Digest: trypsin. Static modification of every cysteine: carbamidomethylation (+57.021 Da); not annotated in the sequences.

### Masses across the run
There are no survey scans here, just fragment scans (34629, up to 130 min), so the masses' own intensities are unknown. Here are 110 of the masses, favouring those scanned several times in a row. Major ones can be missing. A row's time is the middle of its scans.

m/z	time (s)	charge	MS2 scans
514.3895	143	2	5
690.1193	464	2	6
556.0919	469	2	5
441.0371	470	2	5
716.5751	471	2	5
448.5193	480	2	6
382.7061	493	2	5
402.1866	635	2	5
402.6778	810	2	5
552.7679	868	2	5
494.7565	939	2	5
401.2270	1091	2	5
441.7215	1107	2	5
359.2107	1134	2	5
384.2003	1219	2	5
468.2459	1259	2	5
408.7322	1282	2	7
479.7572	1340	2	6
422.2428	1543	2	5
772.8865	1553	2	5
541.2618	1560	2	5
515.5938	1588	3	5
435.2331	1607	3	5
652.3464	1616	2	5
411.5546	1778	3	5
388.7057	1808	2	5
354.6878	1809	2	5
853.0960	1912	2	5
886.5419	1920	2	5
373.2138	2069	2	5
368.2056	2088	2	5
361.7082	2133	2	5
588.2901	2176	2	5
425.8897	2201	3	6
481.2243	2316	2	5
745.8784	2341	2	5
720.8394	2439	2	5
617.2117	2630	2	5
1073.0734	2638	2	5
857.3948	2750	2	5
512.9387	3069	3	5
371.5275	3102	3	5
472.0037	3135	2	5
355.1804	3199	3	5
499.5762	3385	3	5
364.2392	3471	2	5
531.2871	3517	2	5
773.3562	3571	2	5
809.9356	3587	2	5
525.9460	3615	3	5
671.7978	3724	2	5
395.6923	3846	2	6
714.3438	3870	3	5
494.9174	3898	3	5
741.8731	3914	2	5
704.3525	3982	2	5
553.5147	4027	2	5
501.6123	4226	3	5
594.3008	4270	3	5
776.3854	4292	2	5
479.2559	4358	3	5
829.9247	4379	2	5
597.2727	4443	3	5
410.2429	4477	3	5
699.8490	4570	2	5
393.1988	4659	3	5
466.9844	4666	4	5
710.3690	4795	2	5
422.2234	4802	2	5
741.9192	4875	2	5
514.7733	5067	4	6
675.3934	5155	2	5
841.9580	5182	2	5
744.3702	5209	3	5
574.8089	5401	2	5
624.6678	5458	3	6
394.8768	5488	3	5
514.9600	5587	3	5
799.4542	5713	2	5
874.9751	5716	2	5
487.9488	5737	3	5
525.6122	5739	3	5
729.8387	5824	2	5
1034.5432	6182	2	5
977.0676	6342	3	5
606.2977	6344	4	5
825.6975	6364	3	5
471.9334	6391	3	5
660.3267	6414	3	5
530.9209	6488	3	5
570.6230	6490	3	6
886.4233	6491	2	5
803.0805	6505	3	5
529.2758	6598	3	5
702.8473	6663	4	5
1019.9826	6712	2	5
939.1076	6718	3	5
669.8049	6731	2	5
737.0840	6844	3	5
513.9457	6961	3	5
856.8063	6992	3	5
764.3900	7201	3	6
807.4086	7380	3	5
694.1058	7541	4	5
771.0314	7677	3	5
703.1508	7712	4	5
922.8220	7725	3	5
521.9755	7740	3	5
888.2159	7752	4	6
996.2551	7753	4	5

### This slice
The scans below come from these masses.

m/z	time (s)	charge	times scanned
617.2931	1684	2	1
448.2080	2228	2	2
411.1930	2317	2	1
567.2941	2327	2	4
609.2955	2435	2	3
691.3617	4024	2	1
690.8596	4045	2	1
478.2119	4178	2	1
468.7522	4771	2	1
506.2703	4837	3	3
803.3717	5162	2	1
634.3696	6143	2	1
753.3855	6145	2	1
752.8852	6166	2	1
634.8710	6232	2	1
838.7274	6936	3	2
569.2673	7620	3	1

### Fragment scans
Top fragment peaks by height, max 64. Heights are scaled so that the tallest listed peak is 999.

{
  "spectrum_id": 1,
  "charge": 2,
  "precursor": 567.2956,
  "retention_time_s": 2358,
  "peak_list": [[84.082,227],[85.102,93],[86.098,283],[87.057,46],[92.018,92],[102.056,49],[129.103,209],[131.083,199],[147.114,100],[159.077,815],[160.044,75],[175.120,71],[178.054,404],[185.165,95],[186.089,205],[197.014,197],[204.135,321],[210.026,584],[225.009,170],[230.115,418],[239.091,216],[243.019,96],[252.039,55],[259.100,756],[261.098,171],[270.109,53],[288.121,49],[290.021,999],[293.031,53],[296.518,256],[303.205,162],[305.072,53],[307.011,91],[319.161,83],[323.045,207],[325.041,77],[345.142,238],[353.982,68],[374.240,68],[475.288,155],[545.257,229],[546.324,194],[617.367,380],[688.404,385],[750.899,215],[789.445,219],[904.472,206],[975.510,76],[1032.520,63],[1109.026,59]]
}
Best hit: TGADTAAATAVGK
How sure: almost certain
Not ruled out: -
Labelled peaks: 147.11 is y1, 204.14 is y2, 303.21 is y3, 374.24 is y4, 475.29 is y5, 546.32 is y6, 617.37 is y7, 688.40 is y8, 789.45 is y9, 904.47 is y10, 975.51 is y11, 1032.52 is y12, 159.08 is b2, 230.12 is b3, 345.14 is b4, 129.10 is y1-18, 131.08 is a2, 270.11 is ADT-18 internal, 288.12 is ADT internal, 84.08 is imm K-17

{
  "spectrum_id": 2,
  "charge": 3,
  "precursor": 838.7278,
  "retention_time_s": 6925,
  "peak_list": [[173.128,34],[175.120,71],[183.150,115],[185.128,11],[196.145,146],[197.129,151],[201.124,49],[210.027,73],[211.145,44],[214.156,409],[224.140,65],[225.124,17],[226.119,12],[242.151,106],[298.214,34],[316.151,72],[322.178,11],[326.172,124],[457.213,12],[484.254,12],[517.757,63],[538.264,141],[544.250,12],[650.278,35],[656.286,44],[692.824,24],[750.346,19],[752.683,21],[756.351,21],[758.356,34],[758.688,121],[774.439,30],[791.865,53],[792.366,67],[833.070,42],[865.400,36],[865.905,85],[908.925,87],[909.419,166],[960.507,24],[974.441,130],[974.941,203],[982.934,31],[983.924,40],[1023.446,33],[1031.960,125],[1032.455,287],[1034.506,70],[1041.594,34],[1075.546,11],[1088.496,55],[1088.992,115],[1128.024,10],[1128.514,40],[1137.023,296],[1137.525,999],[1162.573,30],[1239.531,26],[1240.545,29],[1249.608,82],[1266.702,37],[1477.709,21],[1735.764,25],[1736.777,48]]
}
Best hit: QIPLDMSFAQSFDGRAPDAYER
How sure: almost certain
Not ruled out: -
Labelled peaks: 175.12 is y1, 538.26 is y4, 750.35 is y6, 1034.51 is y9, 517.76 is y9(2+), 756.35 is y13(2+), 791.87 is y14(2+), 865.40 is y15(2+), 908.93 is y16(2+), 974.44 is y17(2+), 1031.96 is y18(2+), 1088.50 is y19(2+), 1137.02 is y20(2+), 758.36 is y20(3+), 242.15 is b2, 1023.45 is y18-17(2+), 1128.02 is y20-18(2+), 1128.51 is y20-17(2+), 224.14 is b2-18, 225.12 is b2-17, 322.18 is b3-17, 214.16 is a2, 326.17 is PLD internal, 457.21 is PLDM internal, 544.25 is PLDMS internal, 792.37 is y14(2+) M+1, 909.42 is y16(2+) M+1, 974.94 is y17(2+) M+1, 1032.46 is y18(2+) M+1, 1088.99 is y19(2+) M+1

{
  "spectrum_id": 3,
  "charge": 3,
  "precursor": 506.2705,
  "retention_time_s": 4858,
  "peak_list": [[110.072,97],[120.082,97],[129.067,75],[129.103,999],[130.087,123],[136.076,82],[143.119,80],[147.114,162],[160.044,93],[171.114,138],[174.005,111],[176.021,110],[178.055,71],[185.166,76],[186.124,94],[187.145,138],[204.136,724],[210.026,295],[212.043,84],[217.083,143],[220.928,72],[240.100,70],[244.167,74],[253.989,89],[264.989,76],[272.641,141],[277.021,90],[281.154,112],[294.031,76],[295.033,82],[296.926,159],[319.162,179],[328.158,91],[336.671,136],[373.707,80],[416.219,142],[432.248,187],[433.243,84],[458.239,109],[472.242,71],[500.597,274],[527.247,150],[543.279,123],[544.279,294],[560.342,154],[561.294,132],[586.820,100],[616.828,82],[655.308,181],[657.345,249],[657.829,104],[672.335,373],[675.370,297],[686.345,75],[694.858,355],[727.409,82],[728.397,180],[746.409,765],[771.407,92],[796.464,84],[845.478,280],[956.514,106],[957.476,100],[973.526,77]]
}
Best hit: KSEAQQVADKLDGK
How sure: almost certain
Not ruled out: -
Labelled peaks: 147.11 is y1, 204.14 is y2, 319.16 is y3, 432.25 is y4, 560.34 is y5, 675.37 is y6, 746.41 is y7, 373.71 is y7(2+), 845.48 is y8, 586.82 is y11(2+), 694.86 is y13(2+), 416.22 is b4, 544.28 is b5, 272.64 is b5(2+), 672.34 is b6, 336.67 is b6(2+), 771.41 is b7, 957.48 is b9, 657.35 is b12(2+), 129.10 is y1-18, 130.09 is y1-17, 186.12 is y2-18, 728.40 is y7-18, 956.51 is y9-17, 686.35 is y13-17(2+), 527.25 is b5-17, 655.31 is b6-17, 328.16 is b6-17(2+), 500.60 is prec-17(3+), 143.12 is VA-28 internal, 171.11 is VA internal, 217.08 is SE internal, 472.24 is DKLD internal

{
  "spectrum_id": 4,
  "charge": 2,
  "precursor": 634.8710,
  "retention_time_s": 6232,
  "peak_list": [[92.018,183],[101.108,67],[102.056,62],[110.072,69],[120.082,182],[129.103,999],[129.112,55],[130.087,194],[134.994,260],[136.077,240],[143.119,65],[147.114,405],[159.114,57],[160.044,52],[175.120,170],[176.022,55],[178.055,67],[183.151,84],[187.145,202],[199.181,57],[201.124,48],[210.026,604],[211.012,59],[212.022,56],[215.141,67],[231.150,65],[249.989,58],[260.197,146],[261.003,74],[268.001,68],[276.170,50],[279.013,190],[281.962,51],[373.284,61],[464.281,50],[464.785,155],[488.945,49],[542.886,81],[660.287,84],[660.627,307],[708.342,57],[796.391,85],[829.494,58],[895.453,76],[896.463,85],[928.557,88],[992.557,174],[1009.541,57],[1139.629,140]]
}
Best hit: KFYEEVVLLK as its M+1 isotope
How sure: almost certain
Not ruled out: -
Labelled peaks: 147.11 is y1, 260.20 is y2, 373.28 is y3, 829.49 is y7, 992.56 is y8, 1139.63 is y9, 276.17 is b2, 796.39 is b6, 895.45 is b7, 129.10 is y1-18, 130.09 is y1-17, 101.11 is a1, 102.06 is imm E, 120.08 is imm F, 136.08 is imm Y, 896.46 is b7 M+1

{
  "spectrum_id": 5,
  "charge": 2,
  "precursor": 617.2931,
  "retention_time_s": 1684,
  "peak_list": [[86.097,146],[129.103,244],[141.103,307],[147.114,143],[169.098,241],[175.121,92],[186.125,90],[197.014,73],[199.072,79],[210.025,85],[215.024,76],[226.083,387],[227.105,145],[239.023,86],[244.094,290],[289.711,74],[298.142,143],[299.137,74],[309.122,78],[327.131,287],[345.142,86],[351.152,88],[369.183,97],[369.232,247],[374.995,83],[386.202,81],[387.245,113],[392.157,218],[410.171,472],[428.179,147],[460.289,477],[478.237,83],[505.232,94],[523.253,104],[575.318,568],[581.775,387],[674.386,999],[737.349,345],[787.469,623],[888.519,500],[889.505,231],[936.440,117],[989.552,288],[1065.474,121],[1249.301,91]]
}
Best hit: APEAQGTVDM(ox)AK
How sure: almost certain
Not ruled out: -
Labelled peaks: 147.11 is y1, 737.35 is y7, 936.44 is y9, 1065.47 is y10, 581.78 is y11(2+), 169.10 is b2, 298.14 is b3, 369.18 is b4, 129.10 is y1-18, 141.10 is a2
Apparently also in the isolation window: ENTTIVDGAGKK [z=2] - 244.09 is b2, 345.14 is b3, 460.29 is y5, 575.32 is y6, 674.39 is y7, 787.47 is y8, 888.52 is y9

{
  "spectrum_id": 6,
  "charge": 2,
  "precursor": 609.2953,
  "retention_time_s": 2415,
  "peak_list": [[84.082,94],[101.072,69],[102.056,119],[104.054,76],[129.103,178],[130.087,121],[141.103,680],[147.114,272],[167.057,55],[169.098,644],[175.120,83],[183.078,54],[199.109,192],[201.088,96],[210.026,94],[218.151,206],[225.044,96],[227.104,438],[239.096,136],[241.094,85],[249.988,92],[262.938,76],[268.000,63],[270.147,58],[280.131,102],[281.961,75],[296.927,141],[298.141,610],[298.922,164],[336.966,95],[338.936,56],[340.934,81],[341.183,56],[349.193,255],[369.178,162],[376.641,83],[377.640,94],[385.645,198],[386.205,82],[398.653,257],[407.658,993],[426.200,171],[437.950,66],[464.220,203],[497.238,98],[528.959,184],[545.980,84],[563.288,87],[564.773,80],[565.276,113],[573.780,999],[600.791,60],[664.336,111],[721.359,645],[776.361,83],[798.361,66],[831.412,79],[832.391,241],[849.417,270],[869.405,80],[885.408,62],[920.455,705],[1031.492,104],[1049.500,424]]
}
Against scan 5, this peptide measures about 16.00 Da lighter. Shared peaks include scan 5's b2, b3, b4 and y1. Shifted by that mass, divided by the ion's charge: that scan's y7 to 721.36, y9 to 920.46, y10 to 1049.50, y11(2+) to 573.78.
Best hit: APEAQGTVDMAK
How sure: almost certain
Not ruled out: -
Labelled peaks: 147.11 is y1, 218.15 is y2, 349.19 is y3, 464.22 is y4, 563.29 is y5, 664.34 is y6, 721.36 is y7, 849.42 is y8, 920.46 is y9, 1049.50 is y10, 573.78 is y11(2+), 169.10 is b2, 298.14 is b3, 369.18 is b4, 497.24 is b5, 869.41 is b9, 129.10 is y1-18, 130.09 is y1-17, 831.41 is y8-18, 832.39 is y8-17, 1031.49 is y10-18, 564.77 is y11-18(2+), 280.13 is b3-18, 141.10 is a2, 270.15 is a3, 341.18 is a4, 600.79 is prec-17(2+), 183.08 is EA-18 internal, 199.11 is PE-28 internal, 201.09 is EA internal, 227.10 is PE internal, 386.21 is QGTV internal, 426.20 is PEAQ internal, 84.08 is imm K-17, 101.07 is imm Q, 102.06 is imm E, 104.05 is imm M

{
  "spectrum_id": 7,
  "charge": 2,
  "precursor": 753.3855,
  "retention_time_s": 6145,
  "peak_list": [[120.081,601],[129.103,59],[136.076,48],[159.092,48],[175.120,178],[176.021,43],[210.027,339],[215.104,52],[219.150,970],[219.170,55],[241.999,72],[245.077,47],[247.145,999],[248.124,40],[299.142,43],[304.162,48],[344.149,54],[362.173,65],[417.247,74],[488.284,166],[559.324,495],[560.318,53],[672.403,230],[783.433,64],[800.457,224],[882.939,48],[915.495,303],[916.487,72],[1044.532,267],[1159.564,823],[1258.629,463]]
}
Best hit: VFVDEDQIAALER as its M+1 isotope
How sure: almost certain
Not ruled out: -
Labelled peaks: 175.12 is y1, 304.16 is y2, 417.25 is y3, 488.28 is y4, 559.32 is y5, 672.40 is y6, 800.46 is y7, 915.50 is y8, 1044.53 is y9, 1159.56 is y10, 1258.63 is y11, 247.15 is b2, 783.43 is y7-17, 219.15 is a2, 215.10 is VD internal, 245.08 is DE internal, 344.15 is VDE internal, 362.17 is FVD internal, 120.08 is imm F

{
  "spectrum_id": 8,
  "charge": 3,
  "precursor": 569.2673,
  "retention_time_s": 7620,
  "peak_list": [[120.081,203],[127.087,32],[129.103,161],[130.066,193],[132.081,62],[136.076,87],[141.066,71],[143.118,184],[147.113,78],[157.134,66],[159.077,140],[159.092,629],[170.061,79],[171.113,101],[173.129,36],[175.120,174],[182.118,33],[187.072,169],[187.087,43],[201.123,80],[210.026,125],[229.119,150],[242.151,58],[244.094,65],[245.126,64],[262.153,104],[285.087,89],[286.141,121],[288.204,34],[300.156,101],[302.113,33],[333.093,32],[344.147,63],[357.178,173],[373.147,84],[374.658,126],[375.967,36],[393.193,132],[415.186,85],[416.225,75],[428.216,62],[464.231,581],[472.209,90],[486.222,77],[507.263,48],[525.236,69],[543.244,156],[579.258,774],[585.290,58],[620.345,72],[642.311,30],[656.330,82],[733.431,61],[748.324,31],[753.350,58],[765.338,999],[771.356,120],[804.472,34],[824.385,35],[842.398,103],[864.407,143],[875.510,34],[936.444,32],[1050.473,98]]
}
Best hit: ADLDAGLDAVWDAMSR
How sure: almost certain
Not ruled out: -
Labelled peaks: 175.12 is y1, 262.15 is y2, 393.19 is y3, 464.23 is y4, 579.26 is y5, 765.34 is y6, 864.41 is y7, 1050.47 is y9, 187.07 is b2, 300.16 is b3, 415.19 is b4, 486.22 is b5, 543.24 is b6, 656.33 is b7, 771.36 is b8, 842.40 is b9, 245.13 is y2-17, 374.66 is y6-17(2+), 525.24 is b6-18, 753.35 is b8-18, 824.39 is b9-18, 159.08 is a2, 143.12 is GL-28 internal, 171.11 is GL internal, 201.12 is DL-28 internal, 229.12 is DL internal, 242.15 is AGL internal, 244.09 is DAG internal, 286.14 is GLD internal, 302.11 is WD internal, 344.15 is DLD internal, 357.18 is LDAG internal, 159.09 is imm W

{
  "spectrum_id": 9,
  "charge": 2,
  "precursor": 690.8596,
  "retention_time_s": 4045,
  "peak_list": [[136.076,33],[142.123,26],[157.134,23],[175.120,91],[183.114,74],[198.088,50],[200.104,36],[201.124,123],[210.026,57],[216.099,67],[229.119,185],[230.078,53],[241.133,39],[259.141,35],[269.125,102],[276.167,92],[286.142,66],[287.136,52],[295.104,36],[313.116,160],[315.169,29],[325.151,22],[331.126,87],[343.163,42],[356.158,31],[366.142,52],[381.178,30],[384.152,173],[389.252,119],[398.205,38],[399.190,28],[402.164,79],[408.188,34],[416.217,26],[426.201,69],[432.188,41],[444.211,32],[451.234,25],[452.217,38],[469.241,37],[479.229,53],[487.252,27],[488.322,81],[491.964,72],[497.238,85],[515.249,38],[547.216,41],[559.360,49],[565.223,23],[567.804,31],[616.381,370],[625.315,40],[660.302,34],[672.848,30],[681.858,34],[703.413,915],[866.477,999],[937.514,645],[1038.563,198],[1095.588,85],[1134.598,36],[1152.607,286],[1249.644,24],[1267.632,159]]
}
Best hit: LDGGTAYSGAVITR
How sure: almost certain
Not ruled out: -
Labelled peaks: 175.12 is y1, 276.17 is y2, 389.25 is y3, 488.32 is y4, 559.36 is y5, 616.38 is y6, 703.41 is y7, 866.48 is y8, 937.51 is y9, 1038.56 is y10, 1095.59 is y11, 1152.61 is y12, 1267.63 is y13, 229.12 is b2, 286.14 is b3, 343.16 is b4, 444.21 is b5, 515.25 is b6, 259.14 is y2-17, 1134.60 is y12-18, 567.80 is y12-18(2+), 625.32 is y13-18(2+), 325.15 is b4-18, 426.20 is b5-18, 497.24 is b6-18, 660.30 is b7-18, 201.12 is a2, 315.17 is a4, 416.22 is a5, 487.25 is a6, 681.86 is prec-18(2+), 198.09 is GGT-18 internal, 216.10 is GGT internal, 230.08 is DGG internal, 287.14 is GGTA internal, 331.13 is DGGT internal, 136.08 is imm Y

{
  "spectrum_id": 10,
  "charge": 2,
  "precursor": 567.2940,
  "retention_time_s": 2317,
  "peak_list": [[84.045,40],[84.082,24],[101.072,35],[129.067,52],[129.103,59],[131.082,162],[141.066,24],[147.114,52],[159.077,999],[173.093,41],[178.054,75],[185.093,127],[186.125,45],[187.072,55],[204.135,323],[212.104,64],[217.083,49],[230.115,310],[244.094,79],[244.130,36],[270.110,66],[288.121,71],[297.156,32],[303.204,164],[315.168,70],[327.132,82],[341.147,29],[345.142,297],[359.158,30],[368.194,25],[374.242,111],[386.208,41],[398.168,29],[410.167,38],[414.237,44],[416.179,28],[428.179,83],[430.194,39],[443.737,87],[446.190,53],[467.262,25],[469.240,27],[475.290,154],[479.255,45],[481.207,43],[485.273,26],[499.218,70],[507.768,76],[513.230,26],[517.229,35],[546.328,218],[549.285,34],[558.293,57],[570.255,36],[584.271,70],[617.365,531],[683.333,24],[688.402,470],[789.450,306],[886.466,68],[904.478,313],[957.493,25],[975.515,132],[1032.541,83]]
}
Same precursor as scan 1. Recurring here: that scan's y5, y6, y7, y8, y9, y10, y11 and y12.
Best hit: TGADTAAATAVGK
How sure: almost certain
Not ruled out: -
Labelled peaks: 147.11 is y1, 204.14 is y2, 303.20 is y3, 374.24 is y4, 475.29 is y5, 546.33 is y6, 617.37 is y7, 688.40 is y8, 789.45 is y9, 904.48 is y10, 975.52 is y11, 1032.54 is y12, 159.08 is b2, 230.12 is b3, 345.14 is b4, 446.19 is b5, 517.23 is b6, 129.10 is y1-18, 186.13 is y2-18, 886.47 is y10-18, 443.74 is y10-18(2+), 479.26 is y11-18(2+), 507.77 is y12-18(2+), 141.07 is b2-18, 212.10 is b3-18, 327.13 is b4-18, 428.18 is b5-18, 499.22 is b6-18, 570.26 is b7-18, 131.08 is a2, 558.29 is prec-18(2+), 101.07 is GA-28 internal, 129.07 is GA internal, 173.09 is TA internal, 187.07 is AD internal, 217.08 is DT internal, 244.09 is GAD internal, 244.13 is TAA internal, 270.11 is ADT-18 internal, 288.12 is ADT internal, 315.17 is TAAA internal, 359.16 is ADTA internal, 84.08 is imm K-17

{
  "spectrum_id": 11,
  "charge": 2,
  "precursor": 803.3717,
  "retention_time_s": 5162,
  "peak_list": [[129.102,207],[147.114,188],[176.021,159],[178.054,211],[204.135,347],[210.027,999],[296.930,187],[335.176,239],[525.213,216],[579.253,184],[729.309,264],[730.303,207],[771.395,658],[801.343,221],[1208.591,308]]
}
Best hit: DGSHGAGFAPGMALMGK as its M+2 isotope
How sure: highly likely
Not ruled out: -
Labelled peaks: 147.11 is y1, 204.14 is y2, 335.18 is y3, 525.21 is b6, 729.31 is b8, 129.10 is y1-18

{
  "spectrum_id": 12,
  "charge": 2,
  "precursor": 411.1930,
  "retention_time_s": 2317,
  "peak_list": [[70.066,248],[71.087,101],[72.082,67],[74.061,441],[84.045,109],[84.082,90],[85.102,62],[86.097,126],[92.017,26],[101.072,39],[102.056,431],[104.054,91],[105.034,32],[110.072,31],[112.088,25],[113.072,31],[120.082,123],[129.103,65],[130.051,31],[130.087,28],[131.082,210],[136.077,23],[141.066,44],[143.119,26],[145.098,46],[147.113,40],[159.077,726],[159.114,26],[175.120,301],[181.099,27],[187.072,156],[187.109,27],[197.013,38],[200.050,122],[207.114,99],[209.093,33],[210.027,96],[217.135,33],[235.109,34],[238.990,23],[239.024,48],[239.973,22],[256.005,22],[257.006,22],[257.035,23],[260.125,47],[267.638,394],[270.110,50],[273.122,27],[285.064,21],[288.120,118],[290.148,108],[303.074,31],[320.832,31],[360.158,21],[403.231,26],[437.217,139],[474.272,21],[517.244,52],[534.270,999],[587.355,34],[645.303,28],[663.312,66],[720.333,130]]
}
Best hit: TGEPFDR
How sure: almost certain
Not ruled out: -
Labelled peaks: 175.12 is y1, 290.15 is y2, 437.22 is y3, 534.27 is y4, 267.64 is y4(2+), 663.31 is y5, 720.33 is y6, 159.08 is b2, 288.12 is b3, 273.12 is y2-17, 517.24 is y4-17, 645.30 is y5-18, 141.07 is b2-18, 270.11 is b3-18, 74.06 is a1, 131.08 is a2, 260.13 is a3, 187.07 is GE internal, 360.16 is PFD internal, 70.07 is imm P, 84.05 is imm E-18, 102.06 is imm E, 112.09 is imm R-17, 120.08 is imm F

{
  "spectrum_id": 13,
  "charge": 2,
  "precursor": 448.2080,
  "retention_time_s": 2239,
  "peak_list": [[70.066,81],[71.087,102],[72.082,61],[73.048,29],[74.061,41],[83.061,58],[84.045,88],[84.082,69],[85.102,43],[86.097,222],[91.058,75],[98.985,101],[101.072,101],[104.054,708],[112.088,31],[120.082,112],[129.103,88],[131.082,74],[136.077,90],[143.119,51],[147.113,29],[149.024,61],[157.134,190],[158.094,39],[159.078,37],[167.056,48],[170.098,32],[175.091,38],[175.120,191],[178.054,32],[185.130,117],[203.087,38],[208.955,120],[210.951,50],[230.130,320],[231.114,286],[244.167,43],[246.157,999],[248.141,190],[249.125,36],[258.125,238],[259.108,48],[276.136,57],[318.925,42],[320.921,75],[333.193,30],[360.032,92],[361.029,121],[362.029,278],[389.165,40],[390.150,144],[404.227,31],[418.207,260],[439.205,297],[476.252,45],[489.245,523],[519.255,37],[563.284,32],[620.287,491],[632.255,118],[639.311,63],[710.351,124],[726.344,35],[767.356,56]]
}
Best hit: QFMAGDAR
How sure: almost certain
Not ruled out: -
Labelled peaks: 175.12 is y1, 246.16 is y2, 418.21 is y4, 489.25 is y5, 620.29 is y6, 767.36 is y7, 276.14 is b2, 158.09 is y1-17, 258.13 is b2-18, 259.11 is b2-17, 389.17 is b3-18, 390.15 is b3-17, 632.26 is b6-18, 101.07 is a1, 248.14 is a2, 439.21 is prec-18(2+), 175.09 is MA-28 internal, 203.09 is MA internal, 84.05 is imm Q-17, 104.05 is imm M, 112.09 is imm R-17, 120.08 is imm F

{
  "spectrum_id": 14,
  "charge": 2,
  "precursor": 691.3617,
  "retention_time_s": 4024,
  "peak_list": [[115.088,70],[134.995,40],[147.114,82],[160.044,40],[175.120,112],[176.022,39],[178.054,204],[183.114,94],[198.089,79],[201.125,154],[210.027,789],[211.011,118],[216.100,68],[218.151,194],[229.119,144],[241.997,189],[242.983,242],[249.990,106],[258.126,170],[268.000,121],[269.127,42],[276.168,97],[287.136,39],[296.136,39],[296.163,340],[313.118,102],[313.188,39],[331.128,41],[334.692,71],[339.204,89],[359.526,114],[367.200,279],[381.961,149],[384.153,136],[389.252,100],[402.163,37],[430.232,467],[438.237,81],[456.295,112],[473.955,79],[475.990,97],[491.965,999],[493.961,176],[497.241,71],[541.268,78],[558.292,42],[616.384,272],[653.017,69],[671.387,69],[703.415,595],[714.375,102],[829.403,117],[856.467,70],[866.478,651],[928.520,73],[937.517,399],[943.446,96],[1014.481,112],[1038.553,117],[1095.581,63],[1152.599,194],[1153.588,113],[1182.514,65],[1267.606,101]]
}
Best hit: LDGGTAYSGAVITR as its M+1 isotope
How sure: almost certain
Not ruled out: -
Labelled peaks: 175.12 is y1, 276.17 is y2, 389.25 is y3, 616.38 is y6, 703.42 is y7, 866.48 is y8, 937.52 is y9, 1038.55 is y10, 1095.58 is y11, 1152.60 is y12, 229.12 is b2, 497.24 is b6-18, 201.13 is a2, 198.09 is GGT-18 internal, 216.10 is GGT internal, 287.14 is GGTA internal, 331.13 is DGGT internal

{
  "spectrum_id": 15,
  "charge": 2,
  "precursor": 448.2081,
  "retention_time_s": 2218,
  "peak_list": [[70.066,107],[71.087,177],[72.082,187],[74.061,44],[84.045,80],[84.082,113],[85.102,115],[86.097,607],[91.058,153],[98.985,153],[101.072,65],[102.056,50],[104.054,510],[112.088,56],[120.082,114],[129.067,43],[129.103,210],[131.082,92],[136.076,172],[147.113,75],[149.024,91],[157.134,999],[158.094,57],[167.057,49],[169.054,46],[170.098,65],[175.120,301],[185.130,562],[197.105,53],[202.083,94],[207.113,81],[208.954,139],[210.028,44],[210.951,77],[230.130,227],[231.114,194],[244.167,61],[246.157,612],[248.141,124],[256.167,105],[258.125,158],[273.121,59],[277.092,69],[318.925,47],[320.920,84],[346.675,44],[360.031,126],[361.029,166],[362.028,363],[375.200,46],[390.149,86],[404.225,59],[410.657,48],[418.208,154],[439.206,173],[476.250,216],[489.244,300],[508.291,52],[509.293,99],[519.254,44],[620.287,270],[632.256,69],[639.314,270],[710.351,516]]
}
Same precursor as scan 13 and at about the same time. Shared peaks include scan 13's y1, y2, y4, y5 and y6.
Best hit: QFMAGDAR
How sure: almost certain
Not ruled out: -
Labelled peaks: 175.12 is y1, 246.16 is y2, 418.21 is y4, 489.24 is y5, 620.29 is y6, 158.09 is y1-17, 258.13 is b2-18, 390.15 is b3-17, 632.26 is b6-18, 101.07 is a1, 248.14 is a2, 439.21 is prec-18(2+), 84.05 is imm Q-17, 104.05 is imm M, 112.09 is imm R-17, 120.08 is imm F

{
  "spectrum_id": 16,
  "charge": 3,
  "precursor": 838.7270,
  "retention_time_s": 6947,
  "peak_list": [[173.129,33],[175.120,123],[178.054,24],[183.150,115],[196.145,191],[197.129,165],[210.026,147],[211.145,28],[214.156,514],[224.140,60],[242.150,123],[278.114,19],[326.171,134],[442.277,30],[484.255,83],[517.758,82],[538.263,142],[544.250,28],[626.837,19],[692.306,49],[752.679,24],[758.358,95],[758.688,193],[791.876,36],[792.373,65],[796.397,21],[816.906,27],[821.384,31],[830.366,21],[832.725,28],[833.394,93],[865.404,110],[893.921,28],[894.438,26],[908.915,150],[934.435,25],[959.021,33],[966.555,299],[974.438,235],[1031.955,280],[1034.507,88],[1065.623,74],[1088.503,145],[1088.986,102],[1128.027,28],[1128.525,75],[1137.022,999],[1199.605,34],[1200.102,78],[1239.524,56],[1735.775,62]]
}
Same precursor as scan 2 and at about the same time. Recurring here: scan 2's y9(2+), y14(2+), y15(2+), y16(2+), y17(2+), y18(2+), y19(2+) and y20(2+).
Best hit: QIPLDMSFAQSFDGRAPDAYER
How sure: almost certain
Not ruled out: -
Labelled peaks: 175.12 is y1, 538.26 is y4, 821.38 is y7, 1034.51 is y9, 517.76 is y9(2+), 791.88 is y14(2+), 865.40 is y15(2+), 908.92 is y16(2+), 974.44 is y17(2+), 1031.96 is y18(2+), 1088.50 is y19(2+), 1137.02 is y20(2+), 242.15 is b2, 1128.03 is y20-18(2+), 1128.53 is y20-17(2+), 224.14 is b2-18, 214.16 is a2, 832.73 is prec-18(3+), 183.15 is IP-28 internal, 211.15 is IP internal, 326.17 is PLD internal, 544.25 is PLDMS internal, 792.37 is y14(2+) M+1

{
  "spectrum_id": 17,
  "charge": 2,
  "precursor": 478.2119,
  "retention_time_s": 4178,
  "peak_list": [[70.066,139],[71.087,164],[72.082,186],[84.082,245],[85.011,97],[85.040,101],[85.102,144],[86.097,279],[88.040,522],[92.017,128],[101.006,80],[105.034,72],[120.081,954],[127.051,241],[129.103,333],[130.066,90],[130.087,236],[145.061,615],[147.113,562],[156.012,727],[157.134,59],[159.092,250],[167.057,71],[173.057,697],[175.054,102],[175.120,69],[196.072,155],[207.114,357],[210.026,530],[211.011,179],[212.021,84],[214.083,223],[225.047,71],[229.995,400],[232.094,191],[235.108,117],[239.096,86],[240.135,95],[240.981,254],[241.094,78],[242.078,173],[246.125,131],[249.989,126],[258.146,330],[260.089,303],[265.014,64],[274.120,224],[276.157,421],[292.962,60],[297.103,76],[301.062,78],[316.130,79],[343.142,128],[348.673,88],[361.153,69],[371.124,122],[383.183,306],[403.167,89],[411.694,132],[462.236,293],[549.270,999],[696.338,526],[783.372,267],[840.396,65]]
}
Best hit: DGSFSWEK
How sure: almost certain
Not ruled out: -
Labelled peaks: 147.11 is y1, 276.16 is y2, 462.24 is y3, 549.27 is y4, 696.34 is y5, 348.67 is y5(2+), 783.37 is y6, 840.40 is y7, 173.06 is b2, 260.09 is b3, 129.10 is y1-18, 130.09 is y1-17, 258.15 is y2-18, 383.18 is y6-18(2+), 411.69 is y7-18(2+), 242.08 is b3-18, 88.04 is a1, 145.06 is a2, 232.09 is a3, 207.11 is SF-28 internal, 235.11 is SF internal, 246.13 is SW-28 internal, 274.12 is SW internal, 316.13 is WE internal, 84.08 is imm K-17, 120.08 is imm F, 159.09 is imm W

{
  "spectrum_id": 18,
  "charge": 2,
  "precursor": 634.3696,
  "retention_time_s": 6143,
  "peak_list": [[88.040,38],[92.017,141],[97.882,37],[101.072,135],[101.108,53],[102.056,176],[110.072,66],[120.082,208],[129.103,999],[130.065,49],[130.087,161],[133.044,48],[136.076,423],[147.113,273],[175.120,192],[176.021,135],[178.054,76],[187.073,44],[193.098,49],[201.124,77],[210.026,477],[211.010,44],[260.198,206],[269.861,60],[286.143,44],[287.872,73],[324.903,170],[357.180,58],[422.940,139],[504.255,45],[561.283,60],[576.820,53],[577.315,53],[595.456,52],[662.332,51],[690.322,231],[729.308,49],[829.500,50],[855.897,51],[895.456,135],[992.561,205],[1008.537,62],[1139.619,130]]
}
Best hit: KFYEEVVLLK
How sure: almost certain
Not ruled out: -
Labelled peaks: 147.11 is y1, 260.20 is y2, 829.50 is y7, 992.56 is y8, 1139.62 is y9, 895.46 is b7, 1008.54 is b8, 129.10 is y1-18, 130.09 is y1-17, 101.11 is a1, 102.06 is imm E, 120.08 is imm F, 136.08 is imm Y

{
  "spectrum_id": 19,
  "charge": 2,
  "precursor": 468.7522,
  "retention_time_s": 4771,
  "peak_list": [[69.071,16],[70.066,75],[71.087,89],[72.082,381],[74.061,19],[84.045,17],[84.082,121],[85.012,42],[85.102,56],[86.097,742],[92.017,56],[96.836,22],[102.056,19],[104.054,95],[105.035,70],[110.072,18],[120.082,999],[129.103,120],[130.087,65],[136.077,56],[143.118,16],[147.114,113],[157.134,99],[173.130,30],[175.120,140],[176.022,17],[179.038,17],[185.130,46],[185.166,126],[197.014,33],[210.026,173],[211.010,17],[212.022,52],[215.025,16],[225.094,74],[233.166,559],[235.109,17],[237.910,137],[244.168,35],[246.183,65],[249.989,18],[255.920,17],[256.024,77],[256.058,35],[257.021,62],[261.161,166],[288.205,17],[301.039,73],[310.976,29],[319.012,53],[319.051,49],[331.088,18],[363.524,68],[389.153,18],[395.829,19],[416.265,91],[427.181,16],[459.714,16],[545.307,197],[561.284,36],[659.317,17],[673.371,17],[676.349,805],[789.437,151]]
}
Best hit: FLMEQLR
How sure: almost certain
Not ruled out: -
Labelled peaks: 175.12 is y1, 288.21 is y2, 416.27 is y3, 545.31 is y4, 676.35 is y5, 789.44 is y6, 261.16 is b2, 659.32 is y5-17, 233.17 is a2, 389.15 is MEQ internal, 84.05 is imm E-18, 86.10 is imm L/I, 102.06 is imm E, 104.05 is imm M, 120.08 is imm F

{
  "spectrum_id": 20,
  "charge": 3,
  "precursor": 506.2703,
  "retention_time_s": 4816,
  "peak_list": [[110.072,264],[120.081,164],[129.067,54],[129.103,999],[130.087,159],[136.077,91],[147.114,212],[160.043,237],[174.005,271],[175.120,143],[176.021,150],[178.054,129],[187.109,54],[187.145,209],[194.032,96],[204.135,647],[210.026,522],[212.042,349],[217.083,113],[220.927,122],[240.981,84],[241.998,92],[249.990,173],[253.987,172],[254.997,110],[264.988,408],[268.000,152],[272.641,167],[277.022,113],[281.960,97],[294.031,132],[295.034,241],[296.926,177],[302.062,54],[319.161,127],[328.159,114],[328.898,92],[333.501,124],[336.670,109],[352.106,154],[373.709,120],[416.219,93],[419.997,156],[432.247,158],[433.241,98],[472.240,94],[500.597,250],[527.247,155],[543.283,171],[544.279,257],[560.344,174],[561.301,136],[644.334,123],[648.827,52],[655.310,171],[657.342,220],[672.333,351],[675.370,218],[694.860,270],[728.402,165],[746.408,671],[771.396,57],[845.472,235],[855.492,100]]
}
The same precursor as scan 3. Recurring here: that scan's y3, y4, y5, y6, y7, y7(2+), y8 and y13(2+).
Best hit: KSEAQQVADKLDGK
How sure: almost certain
Not ruled out: -
Labelled peaks: 147.11 is y1, 204.14 is y2, 319.16 is y3, 432.25 is y4, 560.34 is y5, 675.37 is y6, 746.41 is y7, 373.71 is y7(2+), 845.47 is y8, 694.86 is y13(2+), 416.22 is b4, 544.28 is b5, 272.64 is b5(2+), 672.33 is b6, 336.67 is b6(2+), 771.40 is b7, 543.28 is b10(2+), 657.34 is b12(2+), 129.10 is y1-18, 130.09 is y1-17, 187.11 is y2-17, 728.40 is y7-18, 527.25 is b5-17, 655.31 is b6-17, 328.16 is b6-17(2+), 648.83 is b12-17(2+), 500.60 is prec-17(3+), 217.08 is SE internal, 472.24 is DKLD internal

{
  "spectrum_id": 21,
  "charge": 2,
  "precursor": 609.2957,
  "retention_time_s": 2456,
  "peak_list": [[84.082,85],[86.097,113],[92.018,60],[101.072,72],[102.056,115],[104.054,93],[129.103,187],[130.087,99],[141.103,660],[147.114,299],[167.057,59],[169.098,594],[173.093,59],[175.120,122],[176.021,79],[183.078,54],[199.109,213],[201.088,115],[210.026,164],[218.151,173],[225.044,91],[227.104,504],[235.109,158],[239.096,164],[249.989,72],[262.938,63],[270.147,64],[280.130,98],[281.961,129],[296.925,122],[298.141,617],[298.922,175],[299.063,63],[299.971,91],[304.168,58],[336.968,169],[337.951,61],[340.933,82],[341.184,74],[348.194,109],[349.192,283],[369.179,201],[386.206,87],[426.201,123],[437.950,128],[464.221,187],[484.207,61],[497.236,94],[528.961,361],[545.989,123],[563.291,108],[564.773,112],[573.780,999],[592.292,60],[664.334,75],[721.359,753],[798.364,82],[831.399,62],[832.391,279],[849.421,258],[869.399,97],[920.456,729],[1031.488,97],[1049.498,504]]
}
Same precursor as scan 6. Recurring here: scan 6's y4, y5, y6, y7, y8, y9, y10 and y11(2+).
Best hit: APEAQGTVDMAK
How sure: almost certain
Not ruled out: -
Labelled peaks: 147.11 is y1, 218.15 is y2, 349.19 is y3, 464.22 is y4, 563.29 is y5, 664.33 is y6, 721.36 is y7, 849.42 is y8, 920.46 is y9, 1049.50 is y10, 573.78 is y11(2+), 169.10 is b2, 298.14 is b3, 369.18 is b4, 497.24 is b5, 869.40 is b9, 129.10 is y1-18, 130.09 is y1-17, 832.39 is y8-17, 1031.49 is y10-18, 564.77 is y11-18(2+), 280.13 is b3-18, 141.10 is a2, 270.15 is a3, 341.18 is a4, 173.09 is EA-28 internal, 183.08 is EA-18 internal, 199.11 is PE-28 internal, 201.09 is EA internal, 227.10 is PE internal, 386.21 is QGTV internal, 426.20 is PEAQ internal, 84.08 is imm K-17, 101.07 is imm Q, 102.06 is imm E, 104.05 is imm M

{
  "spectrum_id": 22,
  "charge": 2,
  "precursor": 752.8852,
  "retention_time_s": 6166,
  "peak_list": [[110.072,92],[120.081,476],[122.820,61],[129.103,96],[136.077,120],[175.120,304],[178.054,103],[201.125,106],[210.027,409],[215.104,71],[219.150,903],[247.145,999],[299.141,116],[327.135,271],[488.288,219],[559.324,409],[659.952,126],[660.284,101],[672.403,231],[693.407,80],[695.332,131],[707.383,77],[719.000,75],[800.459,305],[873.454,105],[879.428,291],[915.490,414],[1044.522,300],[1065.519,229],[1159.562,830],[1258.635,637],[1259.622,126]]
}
Best hit: VFVDEDQIAALER
How sure: almost certain
Not ruled out: -
Labelled peaks: 175.12 is y1, 488.29 is y4, 559.32 is y5, 672.40 is y6, 800.46 is y7, 915.49 is y8, 1044.52 is y9, 1159.56 is y10, 1258.64 is y11, 247.15 is b2, 219.15 is a2, 215.10 is VD internal, 120.08 is imm F

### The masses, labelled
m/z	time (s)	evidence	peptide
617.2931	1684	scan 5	APEAQGTVDM(ox)AK
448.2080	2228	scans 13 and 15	QFMAGDAR
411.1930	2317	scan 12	TGEPFDR
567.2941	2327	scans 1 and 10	TGADTAAATAVGK
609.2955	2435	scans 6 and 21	APEAQGTVDMAK
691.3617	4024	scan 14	LDGGTAYSGAVITR as its M+1 isotope
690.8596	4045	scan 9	LDGGTAYSGAVITR
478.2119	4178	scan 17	DGSFSWEK
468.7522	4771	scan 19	FLMEQLR
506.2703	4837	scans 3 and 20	KSEAQQVADKLDGK
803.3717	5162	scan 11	DGSHGAGFAPGMALMGK as its M+2 isotope
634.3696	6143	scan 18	KFYEEVVLLK
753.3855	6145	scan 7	VFVDEDQIAALER as its M+1 isotope
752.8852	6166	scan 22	VFVDEDQIAALER
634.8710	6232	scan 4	KFYEEVVLLK as its M+1 isotope
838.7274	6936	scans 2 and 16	QIPLDMSFAQSFDGRAPDAYER
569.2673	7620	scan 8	ADLDAGLDAVWDAMSR